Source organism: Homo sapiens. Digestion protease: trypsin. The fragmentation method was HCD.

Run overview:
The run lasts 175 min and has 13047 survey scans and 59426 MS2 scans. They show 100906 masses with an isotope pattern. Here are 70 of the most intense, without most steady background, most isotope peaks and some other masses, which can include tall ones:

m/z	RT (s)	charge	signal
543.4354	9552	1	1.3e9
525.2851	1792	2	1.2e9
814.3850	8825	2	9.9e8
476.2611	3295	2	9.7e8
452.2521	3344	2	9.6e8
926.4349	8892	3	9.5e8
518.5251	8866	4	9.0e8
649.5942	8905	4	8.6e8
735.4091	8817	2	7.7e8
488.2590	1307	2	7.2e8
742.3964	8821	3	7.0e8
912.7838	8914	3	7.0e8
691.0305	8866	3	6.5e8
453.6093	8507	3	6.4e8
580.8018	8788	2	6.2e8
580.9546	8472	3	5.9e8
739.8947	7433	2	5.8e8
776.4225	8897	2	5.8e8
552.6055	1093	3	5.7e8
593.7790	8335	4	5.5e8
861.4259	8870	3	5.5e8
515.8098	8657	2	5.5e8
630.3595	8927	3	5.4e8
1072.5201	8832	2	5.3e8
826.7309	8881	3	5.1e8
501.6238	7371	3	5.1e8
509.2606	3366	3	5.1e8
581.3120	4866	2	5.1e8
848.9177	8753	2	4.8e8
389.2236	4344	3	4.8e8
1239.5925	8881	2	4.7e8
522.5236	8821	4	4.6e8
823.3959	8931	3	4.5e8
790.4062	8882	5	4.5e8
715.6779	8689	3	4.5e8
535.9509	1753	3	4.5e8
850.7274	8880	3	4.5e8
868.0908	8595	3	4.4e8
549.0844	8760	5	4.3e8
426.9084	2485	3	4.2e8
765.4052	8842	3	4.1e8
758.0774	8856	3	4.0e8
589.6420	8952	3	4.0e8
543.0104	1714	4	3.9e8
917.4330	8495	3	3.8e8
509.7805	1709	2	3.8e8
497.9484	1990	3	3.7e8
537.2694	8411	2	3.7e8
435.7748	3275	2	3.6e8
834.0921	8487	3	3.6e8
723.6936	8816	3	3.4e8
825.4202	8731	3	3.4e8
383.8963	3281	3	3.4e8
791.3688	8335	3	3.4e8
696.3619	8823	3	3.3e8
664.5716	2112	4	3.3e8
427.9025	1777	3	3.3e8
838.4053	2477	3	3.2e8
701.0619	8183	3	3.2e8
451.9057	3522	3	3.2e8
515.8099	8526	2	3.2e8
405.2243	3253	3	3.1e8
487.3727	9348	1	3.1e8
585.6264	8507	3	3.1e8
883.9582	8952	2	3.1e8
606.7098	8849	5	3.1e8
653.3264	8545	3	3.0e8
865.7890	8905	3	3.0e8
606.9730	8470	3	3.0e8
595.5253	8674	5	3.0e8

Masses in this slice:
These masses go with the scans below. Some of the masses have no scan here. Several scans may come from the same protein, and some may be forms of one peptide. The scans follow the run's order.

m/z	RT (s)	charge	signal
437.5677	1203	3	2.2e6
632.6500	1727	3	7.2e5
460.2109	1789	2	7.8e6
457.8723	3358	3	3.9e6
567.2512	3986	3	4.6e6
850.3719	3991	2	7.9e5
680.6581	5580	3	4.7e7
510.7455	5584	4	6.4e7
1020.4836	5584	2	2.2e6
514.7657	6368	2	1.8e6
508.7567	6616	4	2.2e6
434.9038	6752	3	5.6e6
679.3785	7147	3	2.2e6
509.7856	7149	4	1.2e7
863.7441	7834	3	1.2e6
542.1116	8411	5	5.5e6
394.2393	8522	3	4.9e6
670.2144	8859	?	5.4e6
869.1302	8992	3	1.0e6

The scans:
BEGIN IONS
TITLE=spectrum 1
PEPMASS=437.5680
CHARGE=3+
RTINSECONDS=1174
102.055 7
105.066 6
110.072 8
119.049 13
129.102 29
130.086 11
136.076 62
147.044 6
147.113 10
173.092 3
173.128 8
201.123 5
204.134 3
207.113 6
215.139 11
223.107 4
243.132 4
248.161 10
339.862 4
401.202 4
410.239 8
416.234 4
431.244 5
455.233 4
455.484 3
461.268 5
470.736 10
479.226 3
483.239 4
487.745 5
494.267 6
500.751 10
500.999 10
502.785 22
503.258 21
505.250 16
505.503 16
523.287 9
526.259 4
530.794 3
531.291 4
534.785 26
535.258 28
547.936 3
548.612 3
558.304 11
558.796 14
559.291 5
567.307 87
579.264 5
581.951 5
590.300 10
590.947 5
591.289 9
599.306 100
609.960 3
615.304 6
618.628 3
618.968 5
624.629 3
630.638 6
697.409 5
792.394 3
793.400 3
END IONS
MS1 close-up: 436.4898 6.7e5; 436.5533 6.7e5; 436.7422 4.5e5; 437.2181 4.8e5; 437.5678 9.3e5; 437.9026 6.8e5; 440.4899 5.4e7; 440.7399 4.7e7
Fragment matches: immonium E = 102.055; y1-H2O = 129.102; y1-NH3 = 130.086; immonium Y = 136.076; y1 = 147.113; a2 = 215.139; b2 = 243.132; parent-CH4SO 3+ = 416.234; y7 2+ = 461.268; y8-CH4SO 2+ = 502.785; y8 2+ = 534.785; y9-CH4SO 2+ = 567.307; y9-H2O 2+ = 590.300; y9 2+ = 599.306
Sequence: IEM[+15.9949]VRAYREK (90%)

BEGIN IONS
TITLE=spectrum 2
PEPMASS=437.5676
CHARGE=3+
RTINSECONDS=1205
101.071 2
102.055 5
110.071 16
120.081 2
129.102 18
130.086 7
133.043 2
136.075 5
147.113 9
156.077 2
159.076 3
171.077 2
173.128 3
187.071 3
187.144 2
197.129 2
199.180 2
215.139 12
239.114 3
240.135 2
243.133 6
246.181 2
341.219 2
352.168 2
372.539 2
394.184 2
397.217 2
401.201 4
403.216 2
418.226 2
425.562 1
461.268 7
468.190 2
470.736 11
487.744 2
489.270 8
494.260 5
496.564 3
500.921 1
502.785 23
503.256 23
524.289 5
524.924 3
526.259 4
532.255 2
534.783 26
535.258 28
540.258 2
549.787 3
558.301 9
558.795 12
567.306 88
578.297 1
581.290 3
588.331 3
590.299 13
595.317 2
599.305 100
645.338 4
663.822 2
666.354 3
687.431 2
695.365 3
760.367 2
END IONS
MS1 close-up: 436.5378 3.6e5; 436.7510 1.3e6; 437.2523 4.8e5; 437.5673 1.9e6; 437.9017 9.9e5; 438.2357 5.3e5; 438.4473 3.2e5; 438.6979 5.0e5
Same precursor as scan 1. Recurring here: scan 1's b2, y1, y7 2+, y8 2+ and y9 2+.
Fragment matches: immonium E = 102.055; y1-H2O = 129.102; y1-NH3 = 130.086; immonium Y = 136.075; y1 = 147.113; a2 = 215.139; b2 = 243.133; y6-NH3 2+ = 403.216; y7 2+ = 461.268; y8-CH4SO 2+ = 502.785; EM[+15.9949]VR internal = 532.255; y8 2+ = 534.783; y9-CH4SO 2+ = 567.306; y4-NH3 = 578.297; y9-H2O 2+ = 590.299; y4 = 595.317; y9 2+ = 599.305; b5 = 645.338; y5 = 666.354
Sequence: IEM[+15.9949]VRAYREK (99%)

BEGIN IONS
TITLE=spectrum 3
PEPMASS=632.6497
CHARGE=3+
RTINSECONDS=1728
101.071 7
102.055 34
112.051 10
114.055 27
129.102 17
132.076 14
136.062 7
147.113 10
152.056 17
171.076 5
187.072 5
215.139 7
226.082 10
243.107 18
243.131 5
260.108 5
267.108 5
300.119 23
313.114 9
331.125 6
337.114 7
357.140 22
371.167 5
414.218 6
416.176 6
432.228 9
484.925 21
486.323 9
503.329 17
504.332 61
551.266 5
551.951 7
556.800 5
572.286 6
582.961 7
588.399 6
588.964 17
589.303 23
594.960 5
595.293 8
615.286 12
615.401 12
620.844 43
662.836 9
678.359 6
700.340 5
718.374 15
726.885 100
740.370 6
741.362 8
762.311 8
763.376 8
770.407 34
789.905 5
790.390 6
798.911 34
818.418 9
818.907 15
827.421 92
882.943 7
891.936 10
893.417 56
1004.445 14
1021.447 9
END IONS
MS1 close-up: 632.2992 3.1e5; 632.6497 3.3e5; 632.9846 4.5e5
Fragment matches: immonium E = 102.055; b1 = 114.055; y1-H2O = 129.102; y1 = 147.113; EG internal = 187.072; b3 = 300.119; EGGS internal = 331.125; b4 = 357.140; y18 3+ = 551.951; y19 3+ = 594.960; y19 3+ iso1 = 595.293; y13 2+ = 620.844; y14 2+ = 678.359; y15-NH3 2+ = 718.374; y15 2+ = 726.885; y16 2+ = 770.407; y17-H2O 2+ = 789.905; y17-NH3 2+ = 790.390; y17 2+ = 798.911; y18-H2O 2+ = 818.418; y18-NH3 2+ = 818.907; y18 2+ = 827.421; y19-H2O 2+ = 882.943; y19 2+ = 891.936
Sequence: [+42.0106]-AEGGSPDGRAGPGSAGRNLK (90%)

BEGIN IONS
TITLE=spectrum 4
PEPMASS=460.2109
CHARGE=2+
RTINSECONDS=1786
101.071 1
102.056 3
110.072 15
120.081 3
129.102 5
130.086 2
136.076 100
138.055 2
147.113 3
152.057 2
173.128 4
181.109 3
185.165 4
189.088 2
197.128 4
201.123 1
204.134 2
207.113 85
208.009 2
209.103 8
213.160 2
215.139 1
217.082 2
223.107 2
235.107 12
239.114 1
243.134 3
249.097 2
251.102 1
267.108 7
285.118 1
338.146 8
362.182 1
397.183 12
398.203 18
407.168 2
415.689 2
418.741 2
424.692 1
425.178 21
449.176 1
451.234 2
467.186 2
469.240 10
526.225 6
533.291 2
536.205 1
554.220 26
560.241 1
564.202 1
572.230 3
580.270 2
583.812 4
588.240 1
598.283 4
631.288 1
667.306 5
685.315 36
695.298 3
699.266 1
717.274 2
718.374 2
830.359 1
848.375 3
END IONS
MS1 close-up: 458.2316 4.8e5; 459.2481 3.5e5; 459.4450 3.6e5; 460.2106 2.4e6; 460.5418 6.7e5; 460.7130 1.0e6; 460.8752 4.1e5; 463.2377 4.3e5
Fragment matches: immonium E = 102.056; immonium H = 110.072; immonium Y = 136.076; AH-CO internal = 181.109; SE-CO internal = 189.088; a2 = 207.113; AH internal = 209.103; SE internal = 217.082; YS-CO internal = 223.107; b2 = 235.107; HE-CO internal = 239.114; y2-H2O = 243.134; HE-H2O internal = 249.097; YS internal = 251.102; HE internal = 267.108; EAH internal = 338.146; y3 = 398.203; y7-H2O 2+ = 415.689; y7 2+ = 424.692; SEAH internal = 425.178; y4-H2O = 451.234; EAHE internal = 467.186; y4 = 469.240; y5-H2O = 580.270; y5 = 598.283; y6-H2O = 667.306; y6 = 685.315; y7 = 848.375
Sequence: AYSEAHEI (99%)

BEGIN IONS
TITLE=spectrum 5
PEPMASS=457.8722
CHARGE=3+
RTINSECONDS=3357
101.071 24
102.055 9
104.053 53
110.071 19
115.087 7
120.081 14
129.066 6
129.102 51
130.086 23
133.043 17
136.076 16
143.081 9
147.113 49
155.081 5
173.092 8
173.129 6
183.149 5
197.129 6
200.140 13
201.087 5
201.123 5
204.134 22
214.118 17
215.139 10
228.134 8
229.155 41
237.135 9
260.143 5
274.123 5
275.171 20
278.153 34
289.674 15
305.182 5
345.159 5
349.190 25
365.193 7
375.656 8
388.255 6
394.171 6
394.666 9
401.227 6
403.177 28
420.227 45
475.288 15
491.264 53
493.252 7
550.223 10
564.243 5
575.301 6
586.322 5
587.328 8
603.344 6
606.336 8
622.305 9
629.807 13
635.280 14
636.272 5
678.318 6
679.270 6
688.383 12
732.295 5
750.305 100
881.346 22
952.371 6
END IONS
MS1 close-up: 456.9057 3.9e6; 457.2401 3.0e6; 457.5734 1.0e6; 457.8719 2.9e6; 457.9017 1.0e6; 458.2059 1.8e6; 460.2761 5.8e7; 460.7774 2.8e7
Fragment matches: immonium E = 102.055; immonium M = 104.053; AA-CO internal = 115.087; y1-H2O = 129.102; y1-NH3 = 130.086; immonium Y = 136.076; AA internal = 143.081; y1 = 147.113; a2 = 173.092; b2 = 201.087; AAA internal = 214.118; y2-H2O = 260.143; MAA internal = 274.123; y2 = 278.153; MAAA internal = 345.159; y3 = 349.190; b6 2+ = 375.656; y4 = 420.227; y5 = 491.264; RYDD internal = 550.223; ERYD internal = 564.243; y6 = 622.305; b5 = 635.280; b6-H2O = 732.295; b6 = 750.305; b7 = 881.346
Sequence: AERYDDMAAAMK (99%)

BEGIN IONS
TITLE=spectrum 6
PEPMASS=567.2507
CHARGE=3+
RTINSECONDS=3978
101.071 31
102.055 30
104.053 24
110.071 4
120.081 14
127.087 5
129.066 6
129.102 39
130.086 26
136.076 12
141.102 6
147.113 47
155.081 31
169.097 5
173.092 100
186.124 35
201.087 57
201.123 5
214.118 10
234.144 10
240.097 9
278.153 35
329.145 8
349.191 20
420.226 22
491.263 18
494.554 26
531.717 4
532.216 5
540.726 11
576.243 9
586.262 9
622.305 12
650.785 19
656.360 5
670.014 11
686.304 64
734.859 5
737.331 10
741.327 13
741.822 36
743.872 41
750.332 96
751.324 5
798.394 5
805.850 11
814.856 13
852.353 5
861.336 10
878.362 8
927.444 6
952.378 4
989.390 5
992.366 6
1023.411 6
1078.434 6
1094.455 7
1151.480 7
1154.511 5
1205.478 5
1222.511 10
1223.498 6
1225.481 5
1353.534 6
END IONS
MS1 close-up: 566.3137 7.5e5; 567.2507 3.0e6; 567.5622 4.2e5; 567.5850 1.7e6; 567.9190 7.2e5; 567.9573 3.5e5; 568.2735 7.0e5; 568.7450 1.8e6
Against scan 5, the neutral mass is about 328.14 Da heavier. Shared peaks include scan 5's b2, y1, y2, y3, y4, y5 and y6. Moved by the same mass: that scan's b6 to 1078.434 (b9 here).
Fragment matches: immonium Q = 101.071; immonium E = 102.055; immonium M = 104.053; y1-H2O = 129.102; y1-NH3 = 130.086; immonium Y = 136.076; y1 = 147.113; a2 = 173.092; b2 = 201.087; AAA internal = 214.118; y2 = 278.153; b3 = 329.145; y3 = 349.191; y4 = 420.226; y5 = 491.263; y10 2+ = 586.262; y6 = 622.305; y11 2+ = 650.785; y12 2+ = 686.304; y7 = 737.331; y13-H2O 2+ = 741.327; y13-NH3 2+ = 741.822; y13 2+ = 750.332; y14-H2O 2+ = 805.850; y14 2+ = 814.856; y8 = 852.353; b9 = 1078.434
Sequence: AEQAERYDDMAAAMK (99%)

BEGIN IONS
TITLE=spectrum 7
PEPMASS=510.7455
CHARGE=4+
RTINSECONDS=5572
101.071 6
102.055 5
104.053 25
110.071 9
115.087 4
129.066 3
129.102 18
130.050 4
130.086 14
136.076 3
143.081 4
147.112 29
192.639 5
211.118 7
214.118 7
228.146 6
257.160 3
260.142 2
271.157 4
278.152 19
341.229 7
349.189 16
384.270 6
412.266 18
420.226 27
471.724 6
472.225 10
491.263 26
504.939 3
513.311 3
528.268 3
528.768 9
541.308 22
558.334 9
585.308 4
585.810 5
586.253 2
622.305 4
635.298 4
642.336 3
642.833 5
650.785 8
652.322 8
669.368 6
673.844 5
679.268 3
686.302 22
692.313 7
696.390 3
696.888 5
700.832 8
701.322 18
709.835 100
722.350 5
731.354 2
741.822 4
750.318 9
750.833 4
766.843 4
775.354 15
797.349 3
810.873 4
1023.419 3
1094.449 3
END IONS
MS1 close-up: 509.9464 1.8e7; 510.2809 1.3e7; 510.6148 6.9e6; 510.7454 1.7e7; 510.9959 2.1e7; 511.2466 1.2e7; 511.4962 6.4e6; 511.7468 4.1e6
Against scan 6, the neutral mass is about 340.22 Da heavier. Shared peaks include that scan's y1, y2, y3, y4, y5, y6, y11 2+ and y12 2+. Shifted by that mass: scan 6's b2 to 541.308 (b5 here), b3 to 669.368 (b6 here).
Fragment matches: immonium Q = 101.071; immonium E = 102.055; immonium M = 104.053; AA-CO internal = 115.087; y1-H2O = 129.102; y1-NH3 = 130.086; immonium Y = 136.076; AA internal = 143.081; y1 = 147.112; b2-NH3 = 211.118; AAA internal = 214.118; b2 = 228.146; y2-H2O = 260.142; b5 2+ = 271.157; y2 = 278.152; b3 = 341.229; y3 = 349.189; a4 = 384.270; b4 = 412.266; y4 = 420.226; y5 = 491.263; a5 = 513.311; b5 = 541.308; y6 = 622.305; y11 2+ = 650.785; b11 2+ = 652.322; b6 = 669.368; y12 2+ = 686.302; b12-H2O 2+ = 700.832; b12-NH3 2+ = 701.322; b12 2+ = 709.835; y13-NH3 2+ = 741.822; b13-NH3 2+ = 766.843; b13 2+ = 775.354; b14 2+ = 810.873
Sequence: ARLAEQAERYDDMAAAMK (99%)

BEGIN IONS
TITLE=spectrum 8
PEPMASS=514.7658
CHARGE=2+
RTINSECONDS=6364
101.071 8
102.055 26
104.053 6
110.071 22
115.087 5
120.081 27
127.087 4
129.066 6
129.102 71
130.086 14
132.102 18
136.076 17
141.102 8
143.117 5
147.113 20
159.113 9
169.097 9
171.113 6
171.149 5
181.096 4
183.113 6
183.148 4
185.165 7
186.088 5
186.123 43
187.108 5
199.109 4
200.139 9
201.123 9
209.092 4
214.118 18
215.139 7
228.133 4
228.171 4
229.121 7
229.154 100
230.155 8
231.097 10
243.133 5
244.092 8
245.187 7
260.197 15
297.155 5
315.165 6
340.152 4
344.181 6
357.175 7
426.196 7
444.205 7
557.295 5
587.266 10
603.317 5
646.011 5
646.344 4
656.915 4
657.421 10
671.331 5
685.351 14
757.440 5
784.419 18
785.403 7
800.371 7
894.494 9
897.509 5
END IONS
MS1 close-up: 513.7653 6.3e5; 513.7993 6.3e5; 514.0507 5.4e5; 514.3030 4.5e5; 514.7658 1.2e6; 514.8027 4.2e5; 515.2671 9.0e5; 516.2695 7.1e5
Fragment matches: immonium E = 102.055; y1 = 132.102; a2 = 186.123; b2 = 214.118; y2 = 229.154; b3-H2O = 297.155; b3 = 315.165; TEL internal = 344.181; ELN internal = 357.175; b4-H2O = 426.196; b4 = 444.205; b5 = 557.295; b6 = 671.331; b7 = 800.371
Sequence: NVTELNEPL (99%)

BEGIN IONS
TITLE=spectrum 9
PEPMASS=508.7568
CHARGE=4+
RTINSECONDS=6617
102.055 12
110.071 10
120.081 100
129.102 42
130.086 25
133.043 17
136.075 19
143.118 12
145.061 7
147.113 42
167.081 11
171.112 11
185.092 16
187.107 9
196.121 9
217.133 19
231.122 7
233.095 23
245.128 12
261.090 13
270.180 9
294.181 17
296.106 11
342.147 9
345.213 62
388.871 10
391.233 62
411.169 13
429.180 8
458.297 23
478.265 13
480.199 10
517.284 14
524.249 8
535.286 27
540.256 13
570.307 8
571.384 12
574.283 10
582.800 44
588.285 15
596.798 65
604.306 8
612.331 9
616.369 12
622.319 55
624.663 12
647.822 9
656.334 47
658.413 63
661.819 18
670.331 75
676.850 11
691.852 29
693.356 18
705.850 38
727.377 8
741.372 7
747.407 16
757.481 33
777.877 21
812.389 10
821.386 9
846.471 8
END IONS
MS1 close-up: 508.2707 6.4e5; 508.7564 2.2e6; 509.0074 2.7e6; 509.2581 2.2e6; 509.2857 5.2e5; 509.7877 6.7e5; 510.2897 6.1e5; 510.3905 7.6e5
Fragment matches: immonium E = 102.055; immonium F = 120.081; y1-H2O = 129.102; y1-NH3 = 130.086; a1 = 133.043; immonium Y = 136.075; GI-CO internal = 143.118; SG internal = 145.061; y1 = 147.113; SP-H2O internal = 167.081; GI internal = 171.112; SP internal = 185.092; y3 2+ = 196.121; PF-CO internal = 217.133; y4-NH3 2+ = 231.122; PF internal = 245.128; y2 = 294.181; a2 = 296.106; y3 = 391.233; y4 = 478.265; b3 = 480.199; y5 = 535.286; b9 2+ = 540.256; y16 3+ = 570.307; b10-NH3 2+ = 588.285; b10 2+ = 596.798; y6-H2O = 604.306; y12 2+ = 612.331; y6 = 622.319; y17 3+ = 624.663; b11-NH3 2+ = 661.819; b11 2+ = 670.331; y13 2+ = 676.850; y7 = 693.356; b12 2+ = 705.850; y14 2+ = 727.377; b14 2+ = 777.877; b15-H2O 2+ = 812.389; b15 2+ = 821.386
Sequence: C[+57.0215]YRVTEGRGIFASGSPFK (99%)

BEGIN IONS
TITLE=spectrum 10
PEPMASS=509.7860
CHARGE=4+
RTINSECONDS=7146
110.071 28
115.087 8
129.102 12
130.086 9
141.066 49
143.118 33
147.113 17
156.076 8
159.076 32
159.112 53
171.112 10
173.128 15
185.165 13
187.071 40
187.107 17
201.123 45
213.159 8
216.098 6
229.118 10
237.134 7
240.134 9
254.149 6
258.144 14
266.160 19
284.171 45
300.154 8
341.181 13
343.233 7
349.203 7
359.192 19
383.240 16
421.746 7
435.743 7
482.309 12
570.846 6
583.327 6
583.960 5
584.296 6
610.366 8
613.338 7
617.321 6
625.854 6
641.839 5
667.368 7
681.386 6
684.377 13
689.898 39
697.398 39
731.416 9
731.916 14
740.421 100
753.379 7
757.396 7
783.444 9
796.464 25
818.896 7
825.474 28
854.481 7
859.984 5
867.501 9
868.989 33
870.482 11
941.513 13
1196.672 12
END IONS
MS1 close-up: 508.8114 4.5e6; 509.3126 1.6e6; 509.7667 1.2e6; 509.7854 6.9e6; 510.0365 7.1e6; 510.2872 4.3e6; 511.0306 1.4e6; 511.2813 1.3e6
Fragment matches: immonium H = 110.071; y1-H2O = 129.102; y1-NH3 = 130.086; GI-CO internal = 143.118; y1 = 147.113; a2 = 159.076; VS-CO internal = 159.112; GI internal = 171.112; LS-CO internal = 173.128; b2 = 187.071; VS internal = 187.107; LS internal = 201.123; SQ internal = 216.098; DL internal = 229.118; VH internal = 237.134; LSG-H2O internal = 240.134; LSG internal = 258.144; y7 3+ = 266.160; y2 = 284.171; b3 = 300.154; y6 2+ = 349.203; SGIT internal = 359.192; y3 = 383.240; y4 = 482.309; y5 = 610.366; y13-NH3 2+ = 681.386; y13 2+ = 689.898; y6 = 697.398; y14-H2O 2+ = 731.416; y14-H2O 2+ iso1 = 731.916; y14 2+ = 740.421; y7 = 796.464; y16 2+ = 825.474; y17-H2O 2+ = 859.984; y8 = 867.501; y17 2+ = 868.989
Sequence: ADLSGITGARNLAVSQVVHK (99%)

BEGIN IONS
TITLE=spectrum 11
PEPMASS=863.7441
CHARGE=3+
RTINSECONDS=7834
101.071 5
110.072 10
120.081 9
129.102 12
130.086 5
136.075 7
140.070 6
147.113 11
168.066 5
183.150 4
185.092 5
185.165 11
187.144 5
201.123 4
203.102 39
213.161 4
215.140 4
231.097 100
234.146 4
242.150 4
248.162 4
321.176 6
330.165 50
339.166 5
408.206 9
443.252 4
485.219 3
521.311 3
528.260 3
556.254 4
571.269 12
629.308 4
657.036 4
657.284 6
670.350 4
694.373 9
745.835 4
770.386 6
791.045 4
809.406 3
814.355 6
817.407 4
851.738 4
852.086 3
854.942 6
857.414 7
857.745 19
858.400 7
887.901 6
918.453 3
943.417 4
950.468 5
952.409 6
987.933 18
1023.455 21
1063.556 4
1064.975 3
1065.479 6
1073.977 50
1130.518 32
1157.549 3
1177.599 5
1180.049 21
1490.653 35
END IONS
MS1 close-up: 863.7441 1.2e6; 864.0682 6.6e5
Fragment matches: immonium H = 110.072; immonium F = 120.081; y1-H2O = 129.102; y1-NH3 = 130.086; immonium Y = 136.075; y1 = 147.113; VI-CO internal = 185.165; IT-CO internal = 187.144; a2 = 203.102; VI internal = 213.161; IT internal = 215.140; b2 = 231.097; y2 = 234.146; y3 = 321.176; b3 = 330.165; y4 = 408.206; b4 = 443.252; y5 = 571.269; y6 = 670.350; y13 2+ = 745.835; y14 2+ = 814.355; y7 = 817.407; y15 2+ = 887.901; y8 = 918.453; y16-H2O 2+ = 943.417; y16 2+ = 952.409; y17 2+ = 987.933; y18 2+ = 1023.455; y19-H2O 2+ = 1064.975; y19-NH3 2+ = 1065.479; y19 2+ = 1073.977; y20 2+ = 1130.518; y21 2+ = 1180.049; y13 = 1490.653
Sequence: TEVITAAEFHPNSC[+57.0215]NTFVYSSSK (90%)

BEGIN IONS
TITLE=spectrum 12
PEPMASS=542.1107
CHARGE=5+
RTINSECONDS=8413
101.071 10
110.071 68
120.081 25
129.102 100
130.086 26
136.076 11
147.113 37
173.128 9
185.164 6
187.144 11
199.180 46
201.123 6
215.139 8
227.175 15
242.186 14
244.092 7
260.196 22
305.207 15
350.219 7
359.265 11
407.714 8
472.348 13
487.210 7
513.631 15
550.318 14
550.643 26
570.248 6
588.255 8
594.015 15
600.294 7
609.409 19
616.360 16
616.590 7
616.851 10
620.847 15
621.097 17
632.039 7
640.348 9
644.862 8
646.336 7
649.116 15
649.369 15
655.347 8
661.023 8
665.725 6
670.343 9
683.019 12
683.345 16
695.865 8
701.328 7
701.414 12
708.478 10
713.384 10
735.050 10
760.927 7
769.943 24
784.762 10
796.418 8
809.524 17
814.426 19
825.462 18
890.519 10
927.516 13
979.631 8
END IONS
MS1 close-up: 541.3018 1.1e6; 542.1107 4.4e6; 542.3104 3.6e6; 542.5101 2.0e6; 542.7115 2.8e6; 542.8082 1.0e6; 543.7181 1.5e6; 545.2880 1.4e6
Fragment matches: immonium Q = 101.071; immonium H = 110.071; y1-H2O = 129.102; y1-NH3 = 130.086; y1 = 147.113; TV-CO internal = 173.128; TL-CO internal = 187.144; a2 = 199.180; TV internal = 201.123; TL internal = 215.139; b2 = 227.175; y2-H2O = 242.186; DQ internal = 244.092; y2 = 260.196; y5 2+ = 305.207; VHL internal = 350.219; y3 = 359.265; b7 2+ = 407.714; y4 = 472.348; y14 3+ = 513.631; y16 3+ = 594.015; y5 = 609.409; y11 2+ = 616.360; y13 2+ = 701.414; y6 = 708.478; b6 = 713.384; y14 2+ = 769.943; y21 3+ = 784.762; b7-H2O = 796.418; y7 = 809.524; b7 = 814.426; y15-NH3 2+ = 825.462; y16 2+ = 890.519; b8 = 927.516; y9 = 979.631
Sequence: ILKDQDTLIQHGIHDGLTVHLVIK (99%)

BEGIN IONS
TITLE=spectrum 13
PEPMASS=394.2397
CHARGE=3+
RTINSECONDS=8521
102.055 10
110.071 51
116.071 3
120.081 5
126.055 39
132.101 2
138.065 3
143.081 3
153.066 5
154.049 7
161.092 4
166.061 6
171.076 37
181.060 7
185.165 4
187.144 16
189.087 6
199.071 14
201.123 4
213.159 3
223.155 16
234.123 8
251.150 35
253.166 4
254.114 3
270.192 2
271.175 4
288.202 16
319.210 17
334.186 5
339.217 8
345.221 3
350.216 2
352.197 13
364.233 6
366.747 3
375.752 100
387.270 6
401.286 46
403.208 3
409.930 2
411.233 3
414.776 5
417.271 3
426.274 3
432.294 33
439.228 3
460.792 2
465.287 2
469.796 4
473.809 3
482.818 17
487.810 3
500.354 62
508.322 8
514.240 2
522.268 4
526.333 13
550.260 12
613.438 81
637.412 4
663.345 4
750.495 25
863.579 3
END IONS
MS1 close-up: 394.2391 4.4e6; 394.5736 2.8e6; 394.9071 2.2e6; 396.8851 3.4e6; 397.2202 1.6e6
Fragment matches: a1 = 102.055; immonium H = 110.071; y1 = 132.101; LV-CO internal = 185.165; a2 = 189.087; b2-H2O = 199.071; LV internal = 213.159; LH-CO internal = 223.155; LH internal = 251.150; y2-H2O = 270.192; y2-NH3 = 271.175; y2 = 288.202; TLH-H2O internal = 334.186; HLV internal = 350.216; TLH internal = 352.197; LHL internal = 364.233; y6 2+ = 375.752; y3 = 401.286; y7 2+ = 432.294; STLH internal = 439.228; y8-H2O 2+ = 473.809; y8 2+ = 482.818; y4 = 500.354; y9 2+ = 526.333; b5-H2O = 550.260; y5 = 613.438; b6-H2O = 663.345; y6 = 750.495; y7 = 863.579
Sequence: ESTLHLVLRL (99%)

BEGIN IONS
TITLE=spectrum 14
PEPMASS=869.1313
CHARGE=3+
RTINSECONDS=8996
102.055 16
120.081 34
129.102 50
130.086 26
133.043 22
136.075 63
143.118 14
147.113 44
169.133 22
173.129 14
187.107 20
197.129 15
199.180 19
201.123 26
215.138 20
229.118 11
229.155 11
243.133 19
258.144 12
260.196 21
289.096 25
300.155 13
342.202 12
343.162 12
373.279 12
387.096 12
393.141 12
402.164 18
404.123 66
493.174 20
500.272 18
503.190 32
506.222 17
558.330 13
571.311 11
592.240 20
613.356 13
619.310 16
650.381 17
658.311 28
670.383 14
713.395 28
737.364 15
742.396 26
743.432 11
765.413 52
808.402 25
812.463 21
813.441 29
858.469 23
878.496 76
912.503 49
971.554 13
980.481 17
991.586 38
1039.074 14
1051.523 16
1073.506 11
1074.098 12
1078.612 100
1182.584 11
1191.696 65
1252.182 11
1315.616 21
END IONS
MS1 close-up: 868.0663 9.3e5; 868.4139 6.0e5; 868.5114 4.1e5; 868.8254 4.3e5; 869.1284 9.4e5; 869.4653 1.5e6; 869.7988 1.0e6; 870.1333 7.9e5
Fragment matches: immonium E = 102.055; y1-H2O = 129.102; y1-NH3 = 130.086; immonium C(cam) = 133.043; immonium Y = 136.075; y1 = 147.113; LS-CO internal = 173.129; LS internal = 201.123; a2 = 215.138; LD internal = 229.118; b2 = 243.133; EK internal = 258.144; y2 = 260.196; C[+57.0215]Q internal = 289.096; EAV internal = 300.155; LLD internal = 342.202; QDV internal = 343.162; y3 = 373.279; DNY internal = 393.141; C[+57.0215]QD internal = 404.123; b4 = 500.272; VC[+57.0215]QD internal = 503.190; LDNY internal = 506.222; b5 = 613.356; y5 = 650.381; b11 2+ = 658.311; b6 = 742.396; y6 = 765.413; b7 = 813.441; y7 = 878.496; b8 = 912.503; y8 = 991.586; y9 = 1078.612; b10-H2O = 1182.584; y10 = 1191.696; b11 = 1315.616
Sequence: IEKELEAVC[+57.0215]QDVLSLLDNYLIK (99%)

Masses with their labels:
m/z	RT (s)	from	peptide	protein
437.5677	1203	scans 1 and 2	IEM[+15.9949]VRAYREK	YWHAG
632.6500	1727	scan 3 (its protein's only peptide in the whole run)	[+42.0106]-AEGGSPDGRAGPGSAGRNLK	ASB1 (rests on one peptide)
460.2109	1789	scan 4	AYSEAHEI	YWHAG
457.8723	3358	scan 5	AERYDDMAAAMK	YWHAG (or a close relative)
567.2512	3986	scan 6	AEQAERYDDMAAAMK	YWHAG (or a close relative)
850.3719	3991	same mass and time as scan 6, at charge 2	AEQAERYDDMAAAMK	YWHAG (or a close relative)
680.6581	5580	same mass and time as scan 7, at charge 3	ARLAEQAERYDDMAAAMK	YWHAG
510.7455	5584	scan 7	ARLAEQAERYDDMAAAMK	YWHAG
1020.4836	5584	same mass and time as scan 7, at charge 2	ARLAEQAERYDDMAAAMK	YWHAG
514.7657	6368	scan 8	NVTELNEPL	YWHAG
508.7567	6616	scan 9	C[+57.0215]YRVTEGRGIFASGSPFK	ME3
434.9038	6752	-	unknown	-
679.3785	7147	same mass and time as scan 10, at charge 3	ADLSGITGARNLAVSQVVHK	SERPINA3
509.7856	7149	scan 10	ADLSGITGARNLAVSQVVHK	SERPINA3
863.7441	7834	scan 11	TEVITAAEFHPNSC[+57.0215]NTFVYSSSK	PPP2R2A
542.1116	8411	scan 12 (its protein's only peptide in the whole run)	ILKDQDTLIQHGIHDGLTVHLVIK	UBQLN2 (rests on one peptide)
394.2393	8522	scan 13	ESTLHLVLRL	UBA52 (or a close relative)
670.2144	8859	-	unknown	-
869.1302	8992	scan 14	IEKELEAVC[+57.0215]QDVLSLLDNYLIK	YWHAG

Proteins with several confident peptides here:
- Scans 1, 2, 4, 5, 6, 7, 8 and 14: 7 peptides of 14-3-3 protein gamma (YWHAG, P61981). These scans cover residues 11-37, 79-110 and 153-160 of its 247 residues. 2 of the peptides could also come from a close relative.